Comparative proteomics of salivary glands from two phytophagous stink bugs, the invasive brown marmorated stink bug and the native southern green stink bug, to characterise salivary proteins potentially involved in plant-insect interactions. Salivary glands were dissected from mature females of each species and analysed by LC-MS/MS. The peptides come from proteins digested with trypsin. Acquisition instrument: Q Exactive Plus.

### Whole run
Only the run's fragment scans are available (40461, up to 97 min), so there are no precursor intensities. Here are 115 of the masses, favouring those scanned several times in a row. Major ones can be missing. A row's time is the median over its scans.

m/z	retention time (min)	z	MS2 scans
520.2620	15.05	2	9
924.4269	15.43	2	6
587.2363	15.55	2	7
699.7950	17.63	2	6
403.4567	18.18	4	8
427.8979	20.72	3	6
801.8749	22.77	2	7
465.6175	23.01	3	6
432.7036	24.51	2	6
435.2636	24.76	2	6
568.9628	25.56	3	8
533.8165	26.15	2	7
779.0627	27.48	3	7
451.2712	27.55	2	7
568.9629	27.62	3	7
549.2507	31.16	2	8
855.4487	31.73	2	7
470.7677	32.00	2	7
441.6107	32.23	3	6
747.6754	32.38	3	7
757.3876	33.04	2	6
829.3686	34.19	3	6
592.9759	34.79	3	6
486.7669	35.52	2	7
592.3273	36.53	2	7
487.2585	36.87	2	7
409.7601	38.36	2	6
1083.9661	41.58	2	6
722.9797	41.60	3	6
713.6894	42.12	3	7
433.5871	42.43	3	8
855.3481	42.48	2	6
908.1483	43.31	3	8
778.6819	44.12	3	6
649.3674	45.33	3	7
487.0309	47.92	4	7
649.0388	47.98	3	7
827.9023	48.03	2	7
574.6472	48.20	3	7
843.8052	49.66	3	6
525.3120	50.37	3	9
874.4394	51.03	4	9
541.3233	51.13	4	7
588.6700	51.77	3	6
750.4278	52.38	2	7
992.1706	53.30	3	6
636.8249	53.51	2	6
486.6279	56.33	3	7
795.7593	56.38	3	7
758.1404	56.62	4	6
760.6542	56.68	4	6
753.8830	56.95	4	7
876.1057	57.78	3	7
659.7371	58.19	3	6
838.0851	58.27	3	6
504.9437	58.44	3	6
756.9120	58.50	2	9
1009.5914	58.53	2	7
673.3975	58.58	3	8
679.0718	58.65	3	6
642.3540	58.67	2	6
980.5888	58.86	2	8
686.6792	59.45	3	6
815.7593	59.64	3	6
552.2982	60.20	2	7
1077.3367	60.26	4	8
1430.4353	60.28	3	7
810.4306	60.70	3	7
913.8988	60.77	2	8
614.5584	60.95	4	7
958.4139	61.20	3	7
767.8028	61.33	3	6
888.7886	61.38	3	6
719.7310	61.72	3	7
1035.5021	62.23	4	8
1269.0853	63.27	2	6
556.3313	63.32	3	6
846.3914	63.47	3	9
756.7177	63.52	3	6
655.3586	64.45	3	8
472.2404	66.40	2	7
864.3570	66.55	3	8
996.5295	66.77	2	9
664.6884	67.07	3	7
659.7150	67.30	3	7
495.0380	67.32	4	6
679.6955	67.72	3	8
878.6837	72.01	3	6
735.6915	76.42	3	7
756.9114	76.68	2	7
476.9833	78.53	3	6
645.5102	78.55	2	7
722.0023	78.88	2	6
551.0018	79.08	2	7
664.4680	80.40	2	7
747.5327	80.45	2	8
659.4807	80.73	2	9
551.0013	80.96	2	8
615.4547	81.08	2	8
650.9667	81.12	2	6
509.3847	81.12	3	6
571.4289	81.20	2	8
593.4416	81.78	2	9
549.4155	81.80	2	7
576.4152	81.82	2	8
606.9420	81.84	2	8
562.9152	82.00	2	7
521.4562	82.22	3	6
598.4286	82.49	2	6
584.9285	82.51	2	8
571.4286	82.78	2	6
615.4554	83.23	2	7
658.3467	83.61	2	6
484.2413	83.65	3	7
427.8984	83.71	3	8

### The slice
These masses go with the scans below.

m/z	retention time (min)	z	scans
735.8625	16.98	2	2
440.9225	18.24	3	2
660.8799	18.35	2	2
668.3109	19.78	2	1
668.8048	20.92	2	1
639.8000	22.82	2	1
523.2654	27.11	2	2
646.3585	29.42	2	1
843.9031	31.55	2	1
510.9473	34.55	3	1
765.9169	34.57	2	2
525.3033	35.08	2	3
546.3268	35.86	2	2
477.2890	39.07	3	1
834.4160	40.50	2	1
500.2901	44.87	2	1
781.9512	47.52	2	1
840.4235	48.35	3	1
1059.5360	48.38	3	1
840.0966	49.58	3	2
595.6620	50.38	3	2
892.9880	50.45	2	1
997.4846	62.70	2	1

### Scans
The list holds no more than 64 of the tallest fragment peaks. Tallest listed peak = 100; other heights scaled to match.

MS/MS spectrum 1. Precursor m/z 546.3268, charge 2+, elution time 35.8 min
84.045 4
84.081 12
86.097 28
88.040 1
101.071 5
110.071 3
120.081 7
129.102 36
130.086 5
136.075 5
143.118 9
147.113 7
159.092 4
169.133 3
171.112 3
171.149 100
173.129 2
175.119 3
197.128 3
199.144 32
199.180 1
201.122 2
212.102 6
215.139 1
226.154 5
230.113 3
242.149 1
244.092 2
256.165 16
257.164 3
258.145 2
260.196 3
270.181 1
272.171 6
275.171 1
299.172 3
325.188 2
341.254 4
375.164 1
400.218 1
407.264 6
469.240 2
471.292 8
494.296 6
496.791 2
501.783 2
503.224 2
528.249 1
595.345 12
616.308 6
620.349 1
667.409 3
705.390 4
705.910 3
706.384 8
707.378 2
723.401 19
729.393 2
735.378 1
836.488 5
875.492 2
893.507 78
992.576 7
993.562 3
Hits:
  VVGIQTSFLK 99%
Assignments: y1 (147.113); y2 (260.196); y3 (407.264); y4 (494.296); y5 (595.345); y6 (723.401); y7 (836.488); y8 (893.507); y9 (992.576); y9²⁺ (496.791); b2 (199.144); b3 (256.165); y1-H2O (129.102); y1-NH3 (130.086); y6-H2O (705.390); y8-H2O (875.492); a2 (171.149); int(GI-CO) (143.118); int(GI) (171.112); int(QT-H2O) (212.102); int(QT) (230.113); int(IQ) (242.149); int(VGI) (270.181); int(GIQ) (299.172); int(GIQT) (400.218); immonium Q-NH3 (84.045); immonium K-NH3 (84.081); immonium L/I (86.097); immonium Q (101.071); immonium F (120.081)

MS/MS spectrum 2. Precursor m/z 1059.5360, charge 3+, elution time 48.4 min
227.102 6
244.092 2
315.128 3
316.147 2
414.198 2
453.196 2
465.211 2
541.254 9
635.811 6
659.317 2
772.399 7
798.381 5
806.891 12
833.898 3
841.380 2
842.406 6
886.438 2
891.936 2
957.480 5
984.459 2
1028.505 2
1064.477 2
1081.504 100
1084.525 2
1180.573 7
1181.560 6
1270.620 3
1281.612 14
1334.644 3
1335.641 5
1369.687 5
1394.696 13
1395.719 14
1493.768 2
Hits:
  KAQEMAINAAGNAVNEAVITVPGYFNQAER 90%
Assignments: y8 (984.459); y9 (1081.504); y9²⁺ (541.254); y10 (1180.573); y11 (1281.612); y12 (1394.696); y13 (1493.768); b6 (659.317); b7 (772.399); b8 (886.438); b9 (957.480); b10 (1028.505); b13 (1270.620); b13²⁺ (635.811); b14 (1369.687); b16²⁺ (806.891); b17²⁺ (842.406); b18²⁺ (891.936); y9-NH3 (1064.477); b12-H2O (1181.560); b16-NH3²⁺ (798.381); b17-NH3²⁺ (833.898); int(NE) (244.092); int(NEA) (315.128); int(AVNE) (414.198); int(PGYF) (465.211)

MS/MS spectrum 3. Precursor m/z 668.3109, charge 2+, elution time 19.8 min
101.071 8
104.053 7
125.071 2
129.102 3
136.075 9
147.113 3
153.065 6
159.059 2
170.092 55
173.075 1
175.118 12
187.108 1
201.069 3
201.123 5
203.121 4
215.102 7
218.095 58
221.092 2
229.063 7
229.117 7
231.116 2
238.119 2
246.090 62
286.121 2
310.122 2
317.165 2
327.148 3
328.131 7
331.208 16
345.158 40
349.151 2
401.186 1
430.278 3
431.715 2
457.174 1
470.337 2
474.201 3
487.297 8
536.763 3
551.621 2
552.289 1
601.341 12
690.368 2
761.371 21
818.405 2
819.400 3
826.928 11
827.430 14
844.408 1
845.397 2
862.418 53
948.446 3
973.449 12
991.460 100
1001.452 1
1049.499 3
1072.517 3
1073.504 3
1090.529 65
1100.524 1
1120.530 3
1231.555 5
Hits:
  NMVETC(cam)NGVGVR 99%
Assignments: y1 (175.118); y3 (331.208); y4 (430.278); y5 (487.297); y6 (601.341); y7 (761.371); y8 (862.418); y8²⁺ (431.715); y9 (991.460); y10 (1090.529); b2 (246.090); b3 (345.158); b4 (474.201); y8-H2O (844.408); y8-NH3 (845.397); y9-H2O (973.449); y10-H2O (1072.517); y10-NH3 (1073.504); y10-H2O²⁺ (536.763); b2-NH3 (229.063); b3-H2O (327.148); b3-NH3 (328.131); b4-NH3 (457.174); a2 (218.095); a3 (317.165); int(VE-CO) (201.123); int(MV-CO) (203.121); int(VE) (229.117); int(MV) (231.116); immonium M (104.053)
Probable co-eluting peptide: VDATEETELAEK (2+, m/z 667.82): y1 (147.113); b2 (215.102); y6 (690.368); y8 (948.446); y9 (1049.499); y10 (1120.530)

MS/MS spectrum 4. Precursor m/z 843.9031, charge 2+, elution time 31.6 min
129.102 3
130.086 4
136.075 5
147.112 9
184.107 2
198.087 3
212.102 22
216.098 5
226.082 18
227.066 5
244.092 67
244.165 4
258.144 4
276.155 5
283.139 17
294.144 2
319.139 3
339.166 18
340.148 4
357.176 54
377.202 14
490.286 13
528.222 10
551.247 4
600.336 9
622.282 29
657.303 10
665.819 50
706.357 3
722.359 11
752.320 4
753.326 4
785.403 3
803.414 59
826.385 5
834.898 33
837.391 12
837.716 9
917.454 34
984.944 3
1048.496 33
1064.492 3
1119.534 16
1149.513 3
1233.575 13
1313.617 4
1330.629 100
Hits: unidentified

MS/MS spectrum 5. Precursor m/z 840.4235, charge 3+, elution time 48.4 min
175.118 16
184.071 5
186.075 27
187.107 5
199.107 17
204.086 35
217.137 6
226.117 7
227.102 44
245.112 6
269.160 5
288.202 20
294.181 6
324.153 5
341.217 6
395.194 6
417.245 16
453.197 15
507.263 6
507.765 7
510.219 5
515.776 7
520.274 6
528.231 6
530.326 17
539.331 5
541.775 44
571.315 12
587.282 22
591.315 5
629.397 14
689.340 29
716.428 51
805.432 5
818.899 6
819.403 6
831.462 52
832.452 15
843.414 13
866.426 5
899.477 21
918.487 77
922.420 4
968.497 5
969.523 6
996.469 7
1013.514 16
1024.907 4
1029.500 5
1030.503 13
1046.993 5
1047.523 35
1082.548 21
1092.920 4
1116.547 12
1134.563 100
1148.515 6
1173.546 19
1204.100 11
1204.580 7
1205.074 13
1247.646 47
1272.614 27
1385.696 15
Hits:
  AVYAHFPINC(cam)VISESN(deam)SVIEIR 99%
Assignments: y1 (175.118); y2 (288.202); y3 (417.245); y4 (530.326); y5 (629.397); y6 (716.428); y7 (831.462); y8 (918.487); y9 (1047.523); y10 (1134.563); y11 (1247.646); b6 (689.340); b8 (899.477); b9 (1013.514); b9²⁺ (507.263); b10 (1173.546); b10²⁺ (587.282); b11 (1272.614); b12 (1385.696); y9-NH3 (1030.503); int(SV) (187.107); b9²⁺ iso1 (507.765)

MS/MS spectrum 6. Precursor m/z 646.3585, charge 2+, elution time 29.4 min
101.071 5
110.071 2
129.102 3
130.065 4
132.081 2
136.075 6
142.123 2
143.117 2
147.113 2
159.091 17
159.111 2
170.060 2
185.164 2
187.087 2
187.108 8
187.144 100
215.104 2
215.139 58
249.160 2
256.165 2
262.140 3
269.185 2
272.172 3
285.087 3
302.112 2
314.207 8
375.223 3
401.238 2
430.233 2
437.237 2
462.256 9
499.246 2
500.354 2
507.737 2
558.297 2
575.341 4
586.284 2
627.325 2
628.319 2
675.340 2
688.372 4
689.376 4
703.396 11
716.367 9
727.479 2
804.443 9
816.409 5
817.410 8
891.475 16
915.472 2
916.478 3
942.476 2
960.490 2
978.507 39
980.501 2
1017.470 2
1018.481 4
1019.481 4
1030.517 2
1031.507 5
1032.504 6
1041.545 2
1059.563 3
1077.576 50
Hits:
  TIVSSTGALSLDK 99%
Assignments: y1 (147.113); y2 (262.140); y3 (375.223); y4 (462.256); y5 (575.341); y7 (703.396); y8 (804.443); y9 (891.475); y10 (978.507); y11 (1077.576); b2 (215.139); b3 (314.207); b4 (401.238); y1-H2O (129.102); y9-H2O²⁺ (437.237); y10-H2O (960.490); y11-H2O (1059.563); a2 (187.144); int(VS-CO) (159.111); int(VS) (187.108)

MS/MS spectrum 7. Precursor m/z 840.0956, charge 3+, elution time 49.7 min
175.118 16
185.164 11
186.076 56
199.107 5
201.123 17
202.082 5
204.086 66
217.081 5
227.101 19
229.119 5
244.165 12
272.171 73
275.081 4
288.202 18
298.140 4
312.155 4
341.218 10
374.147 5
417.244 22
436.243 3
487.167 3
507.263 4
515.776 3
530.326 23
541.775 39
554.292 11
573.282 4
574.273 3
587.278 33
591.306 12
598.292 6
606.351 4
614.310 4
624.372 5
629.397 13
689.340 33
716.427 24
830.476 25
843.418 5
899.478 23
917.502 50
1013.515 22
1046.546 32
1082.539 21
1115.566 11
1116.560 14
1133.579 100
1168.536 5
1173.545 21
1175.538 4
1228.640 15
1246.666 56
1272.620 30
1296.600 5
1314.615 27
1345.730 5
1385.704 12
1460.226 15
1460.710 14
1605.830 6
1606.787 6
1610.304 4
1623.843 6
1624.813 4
Relative to scan 5, this peptide measures about 0.98 Da lighter. Shared peaks include that scan's b11, b12, y1, y2, y3, y4, y5 and y6. Moved by the same mass: that scan's y7 to 830.476, y8 to 917.502, y9 to 1046.546, y10 to 1133.579, y11 to 1246.666.
Hits:
  AVYAHFPINC(cam)VISESNSVIEIR 99%
Assignments: y1 (175.118); y2 (288.202); y3 (417.244); y4 (530.326); y5 (629.397); y6 (716.427); y7 (830.476); y8 (917.502); y9 (1046.546); y10 (1133.579); y11 (1246.666); y12 (1345.730); b6 (689.340); b8 (899.478); b9 (1013.515); b9²⁺ (507.263); b10 (1173.545); b10²⁺ (587.278); b11 (1272.620); b12 (1385.704); y10-H2O (1115.566); y10-NH3 (1116.560); y11-H2O (1228.640); int(IS) (201.123); int(SN) (202.082); int(SE) (217.081); int(NC(cam)) (275.081); int(NC(cam)V) (374.147)

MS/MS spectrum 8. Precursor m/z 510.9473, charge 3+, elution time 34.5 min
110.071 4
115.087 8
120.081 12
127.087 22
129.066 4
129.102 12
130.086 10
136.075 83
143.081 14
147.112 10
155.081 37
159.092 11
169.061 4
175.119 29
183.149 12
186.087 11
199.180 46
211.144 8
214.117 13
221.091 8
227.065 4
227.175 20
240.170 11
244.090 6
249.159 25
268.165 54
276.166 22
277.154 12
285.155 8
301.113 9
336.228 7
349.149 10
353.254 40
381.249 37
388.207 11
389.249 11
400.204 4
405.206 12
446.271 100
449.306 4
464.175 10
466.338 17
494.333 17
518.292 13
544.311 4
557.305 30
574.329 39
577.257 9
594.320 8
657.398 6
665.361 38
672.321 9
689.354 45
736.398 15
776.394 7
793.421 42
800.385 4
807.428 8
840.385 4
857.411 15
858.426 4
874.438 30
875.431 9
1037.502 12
Hits:
  GPLIIYGQDQGLTR 99%
Assignments: y1 (175.119); y2 (276.166); y3 (389.249); y4 (446.271); y5 (574.329); y6 (689.354); y8 (874.438); y9 (1037.502); b2 (155.081); b3 (268.165); b4 (381.249); b5 (494.333); b6 (657.398); y5-NH3 (557.305); y7-NH3 (800.385); y7-H2O²⁺ (400.204); y8-NH3 (857.411); a2 (127.087); a3 (240.170); a4 (353.254); a5 (466.338); int(PL-CO) (183.149); int(GQ) (186.087); int(LI-CO) (199.180); int(PL) (211.144); int(YG) (221.091); int(LI) (227.175); int(QD) (244.090); int(IY-CO) (249.159); int(IY) (277.154); int(GQD) (301.113); int(YGQ) (349.149); int(YGQD) (464.175); immonium Y (136.075)

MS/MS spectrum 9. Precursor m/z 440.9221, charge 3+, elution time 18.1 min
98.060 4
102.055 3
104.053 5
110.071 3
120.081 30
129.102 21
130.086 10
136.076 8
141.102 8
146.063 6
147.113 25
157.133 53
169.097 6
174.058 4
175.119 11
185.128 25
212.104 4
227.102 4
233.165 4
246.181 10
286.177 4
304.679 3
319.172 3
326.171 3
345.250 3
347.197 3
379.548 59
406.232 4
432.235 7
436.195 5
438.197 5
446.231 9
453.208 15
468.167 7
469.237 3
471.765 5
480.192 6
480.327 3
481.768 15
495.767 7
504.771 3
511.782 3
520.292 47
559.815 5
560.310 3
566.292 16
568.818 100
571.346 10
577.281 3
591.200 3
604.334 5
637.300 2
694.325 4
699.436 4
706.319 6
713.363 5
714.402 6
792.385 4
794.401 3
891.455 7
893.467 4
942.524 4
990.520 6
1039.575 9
Hits:
  LAPPNEKPEVVK 99%
Assignments: y1 (147.113); y2 (246.181); y3 (345.250); y5 (571.346); y5²⁺ (286.177); y6 (699.436); y8 (942.524); y8²⁺ (471.765); y9 (1039.575); y9²⁺ (520.292); y9³⁺ (347.197); y10²⁺ (568.818); y10³⁺ (379.548); y11²⁺ (604.334); b2 (185.128); y1-H2O (129.102); y1-NH3 (130.086); y7-NH3²⁺ (406.232); y9-NH3²⁺ (511.782); y10-H2O²⁺ (559.815); y10-NH3²⁺ (560.310); a2 (157.133); int(AP-CO) (141.102); int(AP) (169.097); int(PN) (212.104); int(PE) (227.102); int(PEV) (326.171); int(PPNE) (438.197); int(PNEK) (469.237); int(PPNEK) (566.292); immonium E (102.055)

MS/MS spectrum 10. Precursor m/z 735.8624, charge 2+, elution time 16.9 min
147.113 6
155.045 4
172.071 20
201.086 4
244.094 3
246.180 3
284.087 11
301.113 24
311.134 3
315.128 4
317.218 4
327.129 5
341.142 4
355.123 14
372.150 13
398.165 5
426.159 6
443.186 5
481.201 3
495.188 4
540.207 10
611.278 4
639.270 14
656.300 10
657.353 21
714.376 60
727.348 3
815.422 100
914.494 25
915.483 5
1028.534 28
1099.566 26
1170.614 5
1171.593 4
Hits:
  GNEAANVTGPGGEAVK 99%
Assignments: y1 (147.113); y2 (246.180); y3 (317.218); y7 (657.353); y8 (714.376); y9 (815.422); y10 (914.494); y11 (1028.534); y12 (1099.566); y13 (1170.614); b2 (172.071); b3 (301.113); b4 (372.150); b5 (443.186); b7 (656.300); b2-NH3 (155.045); b3-NH3 (284.087); b4-NH3 (355.123); b5-NH3 (426.159); b6-NH3 (540.207); b7-NH3 (639.270); precursor-NH3²⁺ (727.348); int(EA) (201.086); int(NE) (244.094); int(NEA) (315.128); int(PGGE) (341.142)

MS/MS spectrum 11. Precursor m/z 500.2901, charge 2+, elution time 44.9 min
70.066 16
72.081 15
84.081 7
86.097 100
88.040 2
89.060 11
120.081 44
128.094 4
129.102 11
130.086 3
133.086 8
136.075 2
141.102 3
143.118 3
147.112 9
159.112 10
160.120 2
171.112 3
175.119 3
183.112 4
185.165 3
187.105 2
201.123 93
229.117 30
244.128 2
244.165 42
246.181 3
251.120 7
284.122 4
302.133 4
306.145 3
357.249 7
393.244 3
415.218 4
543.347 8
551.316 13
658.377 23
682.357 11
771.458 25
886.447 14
Hits:
  DLLDSVLPK 90%
Assignments: y1 (147.112); y2 (244.165); y3 (357.249); y5 (543.347); y6 (658.377); y7 (771.458); b2 (229.117); y1-H2O (129.102); y1-NH3 (130.086); a1 (88.040); a2 (201.123); int(SV-CO) (159.112); int(SV) (187.105); int(DSV-H2O) (284.122); int(DSV) (302.133); int(LDSV) (415.218); immonium P (70.066); immonium V (72.081); immonium K-NH3 (84.081); immonium L/I (86.097)

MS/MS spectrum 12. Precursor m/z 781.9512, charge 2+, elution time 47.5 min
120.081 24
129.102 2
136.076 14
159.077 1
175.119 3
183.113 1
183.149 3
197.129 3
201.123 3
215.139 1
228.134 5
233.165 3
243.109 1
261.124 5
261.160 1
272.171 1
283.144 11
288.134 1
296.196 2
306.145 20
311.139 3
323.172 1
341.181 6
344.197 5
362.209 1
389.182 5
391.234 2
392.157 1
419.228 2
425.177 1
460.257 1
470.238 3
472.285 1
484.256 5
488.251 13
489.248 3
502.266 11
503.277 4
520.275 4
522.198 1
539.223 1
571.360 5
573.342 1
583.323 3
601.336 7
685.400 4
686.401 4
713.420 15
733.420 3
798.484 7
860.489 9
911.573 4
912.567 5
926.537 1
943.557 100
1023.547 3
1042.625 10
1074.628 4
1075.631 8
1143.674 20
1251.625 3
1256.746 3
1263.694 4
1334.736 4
Hits: no confident match

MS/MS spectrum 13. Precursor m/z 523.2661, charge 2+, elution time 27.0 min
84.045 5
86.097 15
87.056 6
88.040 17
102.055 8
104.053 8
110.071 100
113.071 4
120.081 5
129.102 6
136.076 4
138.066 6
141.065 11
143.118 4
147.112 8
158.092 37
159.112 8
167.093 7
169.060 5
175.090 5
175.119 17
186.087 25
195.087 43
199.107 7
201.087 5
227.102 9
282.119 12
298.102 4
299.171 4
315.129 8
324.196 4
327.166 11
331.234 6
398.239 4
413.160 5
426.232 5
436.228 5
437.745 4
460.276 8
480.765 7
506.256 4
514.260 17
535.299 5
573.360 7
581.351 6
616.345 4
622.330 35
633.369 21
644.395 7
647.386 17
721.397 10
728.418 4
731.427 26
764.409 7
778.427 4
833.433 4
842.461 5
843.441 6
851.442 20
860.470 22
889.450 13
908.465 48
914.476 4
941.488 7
Hits:
  HGSMPFTLR 99%
Assignments: y1 (175.119); y5 (633.369); y6 (764.409); y7 (851.442); y8 (908.465); b2 (195.087); b3 (282.119); b4 (413.160); y1-NH3 (158.092); y5-NH3 (616.345); y7-H2O (833.433); a2 (167.093); precursor-H2O²⁺ (514.260); immonium L/I (86.097); immonium M (104.053); immonium H (110.071); immonium F (120.081)
Probable co-eluting peptide: NAESAIEALK (2+, m/z 523.28): y1 (147.112); b2 (186.087); b3 (315.129); y3 (331.234); y4 (460.276); y5 (573.360); y6 (644.395); y7 (731.427); y8 (860.470)

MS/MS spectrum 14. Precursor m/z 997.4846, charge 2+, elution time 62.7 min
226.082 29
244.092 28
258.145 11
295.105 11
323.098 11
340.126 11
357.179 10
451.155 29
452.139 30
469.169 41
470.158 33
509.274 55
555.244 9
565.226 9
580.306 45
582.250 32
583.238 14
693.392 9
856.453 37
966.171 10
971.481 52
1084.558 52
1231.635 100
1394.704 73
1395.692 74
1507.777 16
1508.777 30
Hits:
  ENGGELYFLDYLASFQK 99%
Assignments: y4 (509.274); y5 (580.306); y6 (693.392); y7 (856.453); y8 (971.481); y9 (1084.558); y10 (1231.635); y11 (1394.704); y12 (1507.777); b2 (244.092); y2-NH3 (258.145); b2-H2O (226.082); b4-H2O (340.126); b5-H2O (469.169); b6-H2O (582.250); b6-NH3 (583.238); int(GGEL) (357.179)

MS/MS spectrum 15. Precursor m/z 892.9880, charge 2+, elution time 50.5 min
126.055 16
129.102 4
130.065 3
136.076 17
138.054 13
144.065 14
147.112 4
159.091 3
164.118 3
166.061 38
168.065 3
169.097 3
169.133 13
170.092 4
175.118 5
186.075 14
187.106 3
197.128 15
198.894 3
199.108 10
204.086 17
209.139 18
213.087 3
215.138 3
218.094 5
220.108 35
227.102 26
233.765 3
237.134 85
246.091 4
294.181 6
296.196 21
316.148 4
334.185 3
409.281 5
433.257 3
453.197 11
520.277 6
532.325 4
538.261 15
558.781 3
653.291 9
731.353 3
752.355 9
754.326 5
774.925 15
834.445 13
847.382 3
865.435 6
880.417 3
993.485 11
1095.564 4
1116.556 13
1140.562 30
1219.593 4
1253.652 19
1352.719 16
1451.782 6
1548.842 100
Hits:
  VHPVVLFQIVDAYER 99%
Assignments: y1 (175.118); y4 (538.261); y5 (653.291); y6 (752.355); y7 (865.435); y8 (993.485); y9 (1140.562); y10 (1253.652); y11 (1352.719); y12 (1451.782); y13 (1548.842); y13²⁺ (774.925); b2 (237.134); b3 (334.185); b4 (433.257); b5 (532.325); y14-H2O²⁺ (834.445); a2 (209.139); int(PV-CO) (169.133); int(PV) (197.128); int(PVV) (296.196); int(PVVL) (409.281); immonium Y (136.076)

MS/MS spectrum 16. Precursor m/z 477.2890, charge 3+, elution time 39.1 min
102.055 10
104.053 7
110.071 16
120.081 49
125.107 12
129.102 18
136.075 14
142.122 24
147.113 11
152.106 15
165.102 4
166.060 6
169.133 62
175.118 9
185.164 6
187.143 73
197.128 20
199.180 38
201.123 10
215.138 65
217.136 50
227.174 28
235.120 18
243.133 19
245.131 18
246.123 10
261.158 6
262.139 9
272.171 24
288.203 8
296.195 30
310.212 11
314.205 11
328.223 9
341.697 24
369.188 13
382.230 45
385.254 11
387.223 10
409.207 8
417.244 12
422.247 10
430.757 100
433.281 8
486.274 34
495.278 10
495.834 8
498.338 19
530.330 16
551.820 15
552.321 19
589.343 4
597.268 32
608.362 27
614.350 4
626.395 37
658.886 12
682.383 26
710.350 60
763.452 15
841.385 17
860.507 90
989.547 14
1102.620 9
Hits:
  LTLLEPHQLLPR 99%
Assignments: y1 (175.118); y2 (272.171); y3 (385.254); y4 (498.338); y5 (626.395); y6 (763.452); y6²⁺ (382.230); y7 (860.507); y7²⁺ (430.757); y8 (989.547); y8²⁺ (495.278); y9²⁺ (551.820); y10²⁺ (608.362); y11²⁺ (658.886); b2 (215.138); b3 (328.223); y7-NH3²⁺ (422.247); y8-H2O²⁺ (486.274); b2-H2O (197.128); b3-H2O (310.212); a2 (187.143); int(LL-CO) (199.180); int(LL) (227.174); int(PH) (235.120); int(LE) (243.133); int(PHQLL) (589.343); immonium E (102.055); immonium H (110.071); y9²⁺ iso1 (552.321)

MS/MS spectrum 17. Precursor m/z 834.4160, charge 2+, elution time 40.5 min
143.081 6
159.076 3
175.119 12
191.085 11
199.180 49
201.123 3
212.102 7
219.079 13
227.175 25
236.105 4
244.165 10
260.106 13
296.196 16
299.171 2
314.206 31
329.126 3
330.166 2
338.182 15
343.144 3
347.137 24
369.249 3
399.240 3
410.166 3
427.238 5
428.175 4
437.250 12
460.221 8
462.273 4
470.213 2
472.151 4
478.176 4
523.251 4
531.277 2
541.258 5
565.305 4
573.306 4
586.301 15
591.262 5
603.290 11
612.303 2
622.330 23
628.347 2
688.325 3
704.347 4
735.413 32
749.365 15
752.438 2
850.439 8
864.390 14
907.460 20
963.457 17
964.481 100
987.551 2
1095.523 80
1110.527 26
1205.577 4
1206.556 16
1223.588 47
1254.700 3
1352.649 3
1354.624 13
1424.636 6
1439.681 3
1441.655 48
Hits:
  LISMQMGGDLGQVYR 99%
Assignments: y1 (175.119); y2 (338.182); y3 (437.250); y4 (565.305); y5 (622.330); y6 (735.413); y7 (850.439); y8 (907.460); y9 (964.481); y10 (1095.523); y11 (1223.588); y12 (1354.624); y13 (1441.655); b2 (227.175); b3 (314.206); b5 (573.306); b6 (704.347); y11-H2O (1205.577); y11-NH3 (1206.556); y11-H2O²⁺ (603.290); y13-NH3 (1424.636); b3-H2O (296.196); b4-H2O (427.238); a2 (199.180); int(SM-CO) (191.085); int(IS) (201.123); int(SM) (219.079); int(MQ) (260.106); int(LGQ) (299.171); int(SMQ-H2O) (329.126); int(SMQ) (347.137); int(ISMQ) (460.221); int(SMQM) (478.176)

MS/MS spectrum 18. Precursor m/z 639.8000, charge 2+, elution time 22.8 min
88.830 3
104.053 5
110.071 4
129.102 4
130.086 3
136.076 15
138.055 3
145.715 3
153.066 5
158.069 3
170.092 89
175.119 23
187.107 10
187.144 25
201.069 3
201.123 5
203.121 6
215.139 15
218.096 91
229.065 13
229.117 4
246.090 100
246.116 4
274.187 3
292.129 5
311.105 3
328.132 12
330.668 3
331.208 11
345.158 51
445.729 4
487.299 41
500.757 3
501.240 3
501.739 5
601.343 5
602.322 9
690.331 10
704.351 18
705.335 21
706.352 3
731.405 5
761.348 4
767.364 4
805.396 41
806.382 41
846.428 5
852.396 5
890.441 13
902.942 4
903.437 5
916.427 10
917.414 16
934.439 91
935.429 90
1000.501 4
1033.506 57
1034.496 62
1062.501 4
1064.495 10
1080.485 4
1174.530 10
Compared with scan 3, this peptide measures about 57.02 Da lighter. The peaks in common include that scan's b2, b3, y1, y3, y5 and y6. Shifted by that mass: scan 3's y7 to 704.351, y8 to 805.396, y9 to 934.439, y10 to 1033.506.
Hits:
  NMVETCNGVGVR 99%
Assignments: y1 (175.119); y2 (274.187); y3 (331.208); y5 (487.299); y6 (601.343); y7 (704.351); y8 (805.396); y9 (934.439); y10 (1033.506); b2 (246.090); b3 (345.158); y9-H2O (916.427); y9-NH3 (917.414); b2-NH3 (229.065); b3-NH3 (328.132); a2 (218.096); int(VE-CO) (201.123); int(VE) (229.117); immonium M (104.053)

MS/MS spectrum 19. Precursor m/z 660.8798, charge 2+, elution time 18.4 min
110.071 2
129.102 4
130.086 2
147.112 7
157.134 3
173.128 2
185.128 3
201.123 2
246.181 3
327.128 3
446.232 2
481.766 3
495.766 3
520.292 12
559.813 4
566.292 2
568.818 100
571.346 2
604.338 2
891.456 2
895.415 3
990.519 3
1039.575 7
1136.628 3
The same neutral mass as scan 9, in a different charge state and at about the same time. The peaks in common include scan 9's b2, y1, y2, y5, y9, y9²⁺, y10²⁺ and y11²⁺.
Hits:
  LAPPNEKPEVVK 99%
Assignments: y1 (147.112); y2 (246.181); y5 (571.346); y9 (1039.575); y9²⁺ (520.292); y10 (1136.628); y10²⁺ (568.818); y11²⁺ (604.338); b2 (185.128); y1-H2O (129.102); y1-NH3 (130.086); y10-H2O²⁺ (559.813); a2 (157.134); int(PPNEK) (566.292)

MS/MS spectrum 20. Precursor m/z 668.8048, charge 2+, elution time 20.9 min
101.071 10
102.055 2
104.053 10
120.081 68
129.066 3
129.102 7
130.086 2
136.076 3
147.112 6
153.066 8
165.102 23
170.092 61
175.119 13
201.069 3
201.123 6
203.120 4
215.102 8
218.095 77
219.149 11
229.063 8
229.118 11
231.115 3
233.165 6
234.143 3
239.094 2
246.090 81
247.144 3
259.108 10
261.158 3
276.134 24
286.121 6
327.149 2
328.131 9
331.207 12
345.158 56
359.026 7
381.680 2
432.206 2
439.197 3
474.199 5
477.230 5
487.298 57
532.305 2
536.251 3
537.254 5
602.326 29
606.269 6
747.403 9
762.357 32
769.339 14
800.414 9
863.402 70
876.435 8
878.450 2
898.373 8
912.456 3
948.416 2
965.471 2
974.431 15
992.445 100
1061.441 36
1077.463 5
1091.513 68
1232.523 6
Against scan 3, the neutral mass is about 0.99 Da heavier. The peaks in common include scan 3's b2, b3, b4, y1, y3 and y5. Moved by the same mass, divided by the ion's charge: scan 3's y6 to 602.326, y7 to 762.357, y8 to 863.402, y8²⁺ to 432.206, y9 to 992.445.
Hits:
  NMVETC(cam)N(deam)GVGVR 99%
Assignments: y1 (175.119); y3 (331.207); y5 (487.298); y6 (602.326); y7 (762.357); y7²⁺ (381.680); y8 (863.402); y8²⁺ (432.206); y9 (992.445); y10 (1091.513); b2 (246.090); b3 (345.158); b4 (474.199); y9-H2O (974.431); y10-H2O²⁺ (537.254); b2-NH3 (229.063); b3-H2O (327.149); b3-NH3 (328.131); a2 (218.095); int(VE-CO) (201.123); int(MV-CO) (203.120); int(VE) (229.118); int(MV) (231.115); immonium E (102.055); immonium M (104.053)

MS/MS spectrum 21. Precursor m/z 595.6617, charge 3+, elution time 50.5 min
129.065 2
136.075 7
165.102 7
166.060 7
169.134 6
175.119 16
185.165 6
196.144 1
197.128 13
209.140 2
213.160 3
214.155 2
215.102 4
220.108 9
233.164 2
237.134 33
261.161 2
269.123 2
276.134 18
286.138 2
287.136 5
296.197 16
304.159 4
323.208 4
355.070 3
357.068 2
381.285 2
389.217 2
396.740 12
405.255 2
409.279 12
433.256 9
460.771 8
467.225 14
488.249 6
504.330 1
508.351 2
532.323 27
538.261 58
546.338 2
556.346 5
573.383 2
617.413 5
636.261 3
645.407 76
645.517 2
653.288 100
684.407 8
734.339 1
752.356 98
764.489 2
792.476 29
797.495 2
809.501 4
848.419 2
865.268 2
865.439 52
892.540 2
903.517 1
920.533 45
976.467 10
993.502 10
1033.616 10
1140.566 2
The same neutral mass as scan 15, at another charge and at about the same time. The peaks in common include scan 15's b5, y1, y4, y5, y6, y7, y8 and y9.
Hits:
  VHPVVLFQIVDAYER 99%
Assignments: y1 (175.119); y2 (304.159); y3 (467.225); y4 (538.261); y5 (653.288); y6 (752.356); y7 (865.439); y8 (993.502); y9 (1140.566); b2 (237.134); b4 (433.256); b5 (532.323); b6 (645.407); b6²⁺ (323.208); b7 (792.476); b7²⁺ (396.740); b8 (920.533); b8²⁺ (460.771); b9 (1033.616); y2-NH3 (287.136); y5-NH3 (636.261); y6-H2O (734.339); y7-NH3 (848.419); y8-NH3 (976.467); y8-H2O²⁺ (488.249); a2 (209.140); a5 (504.330); a6 (617.413); a8 (892.540); int(PV-CO) (169.134); int(VL-CO) (185.165); int(PV) (197.128); int(VL) (213.160); int(VD) (215.102); int(LF-CO) (233.164); int(LF) (261.161); int(FQ) (276.134); int(VDA) (286.138); int(PVV) (296.197); int(LFQ) (389.217); int(PVVL) (409.279); int(PVVLF) (556.346); int(PVVLFQ) (684.407); immonium Y (136.075)

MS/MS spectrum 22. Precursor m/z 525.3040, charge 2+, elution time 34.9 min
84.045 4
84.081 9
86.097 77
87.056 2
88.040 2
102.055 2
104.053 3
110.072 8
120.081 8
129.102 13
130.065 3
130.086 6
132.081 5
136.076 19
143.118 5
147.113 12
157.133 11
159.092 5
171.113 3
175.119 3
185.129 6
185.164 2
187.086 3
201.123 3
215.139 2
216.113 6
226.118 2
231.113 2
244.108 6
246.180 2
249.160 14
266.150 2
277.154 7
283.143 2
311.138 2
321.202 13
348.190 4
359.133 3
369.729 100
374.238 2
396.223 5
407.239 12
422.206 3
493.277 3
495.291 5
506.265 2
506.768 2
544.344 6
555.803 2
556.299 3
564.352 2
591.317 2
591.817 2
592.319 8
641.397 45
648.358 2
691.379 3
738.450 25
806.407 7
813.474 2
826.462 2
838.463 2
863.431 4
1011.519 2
Hits:
  (pyro)-QSLPPGLQVK 95%
Assignments: y1 (147.113); y2 (246.180); y3 (374.238); y5 (544.344); y6 (641.397); y6²⁺ (321.202); y7 (738.450); y7²⁺ (369.729); b5 (506.265); y1-H2O (129.102); y1-NH3 (130.086); a1 (84.045); int(GL-CO) (143.118); int(GL) (171.113); int(SL) (201.123); int(PGLQ) (396.223); int(PPGLQ) (493.277); int(PGLQV) (495.291); immonium K-NH3 (84.081); immonium L/I (86.097)

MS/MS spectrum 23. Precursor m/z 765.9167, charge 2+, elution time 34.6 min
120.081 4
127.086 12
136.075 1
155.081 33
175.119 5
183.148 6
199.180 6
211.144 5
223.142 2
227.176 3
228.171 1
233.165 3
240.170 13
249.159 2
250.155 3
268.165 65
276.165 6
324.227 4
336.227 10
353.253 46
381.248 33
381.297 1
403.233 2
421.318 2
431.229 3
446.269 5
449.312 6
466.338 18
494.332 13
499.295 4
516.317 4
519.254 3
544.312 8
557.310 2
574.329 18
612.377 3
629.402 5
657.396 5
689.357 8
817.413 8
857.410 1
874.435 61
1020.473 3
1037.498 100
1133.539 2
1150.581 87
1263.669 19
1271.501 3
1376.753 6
Same neutral mass as scan 8, in a different charge state and at about the same time. The peaks in common include that scan's b6, y1, y2, y4, y5, y6, y8 and y9.
Hits:
  GPLIIYGQDQGLTR 99%
Assignments: y1 (175.119); y2 (276.165); y4 (446.269); y5 (574.329); y6 (689.357); y7 (817.413); y8 (874.435); y9 (1037.498); y9²⁺ (519.254); y10 (1150.581); y11 (1263.669); y12 (1376.753); b2 (155.081); b3 (268.165); b4 (381.248); b5 (494.332); b6 (657.396); y8-NH3 (857.410); y9-NH3 (1020.473); b3-H2O (250.155); a2 (127.086); a3 (240.170); a4 (353.253); a5 (466.338); a6 (629.402); int(PL-CO) (183.148); int(LI-CO) (199.180); int(PL) (211.144); int(LI) (227.176); int(PLI) (324.227); immonium Y (136.075)

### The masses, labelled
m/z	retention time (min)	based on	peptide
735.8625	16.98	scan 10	GNEAANVTGPGGEAVK
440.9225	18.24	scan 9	LAPPNEKPEVVK
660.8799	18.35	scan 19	LAPPNEKPEVVK
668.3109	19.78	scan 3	NMVETC(cam)NGVGVR
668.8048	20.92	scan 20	NMVETC(cam)N(deam)GVGVR
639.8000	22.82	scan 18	NMVETCNGVGVR
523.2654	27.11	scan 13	HGSMPFTLR
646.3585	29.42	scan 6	TIVSSTGALSLDK
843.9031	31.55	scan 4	no label
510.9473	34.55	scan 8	GPLIIYGQDQGLTR
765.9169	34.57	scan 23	GPLIIYGQDQGLTR
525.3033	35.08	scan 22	(pyro)-QSLPPGLQVK
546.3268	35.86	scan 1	VVGIQTSFLK
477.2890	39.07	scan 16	LTLLEPHQLLPR
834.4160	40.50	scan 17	LISMQMGGDLGQVYR
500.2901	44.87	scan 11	DLLDSVLPK
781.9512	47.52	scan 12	no label
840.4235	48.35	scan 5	AVYAHFPINC(cam)VISESN(deam)SVIEIR
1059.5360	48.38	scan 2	KAQEMAINAAGNAVNEAVITVPGYFNQAER
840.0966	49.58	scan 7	AVYAHFPINC(cam)VISESNSVIEIR
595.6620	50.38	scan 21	VHPVVLFQIVDAYER
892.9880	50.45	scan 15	VHPVVLFQIVDAYER
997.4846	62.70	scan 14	ENGGELYFLDYLASFQK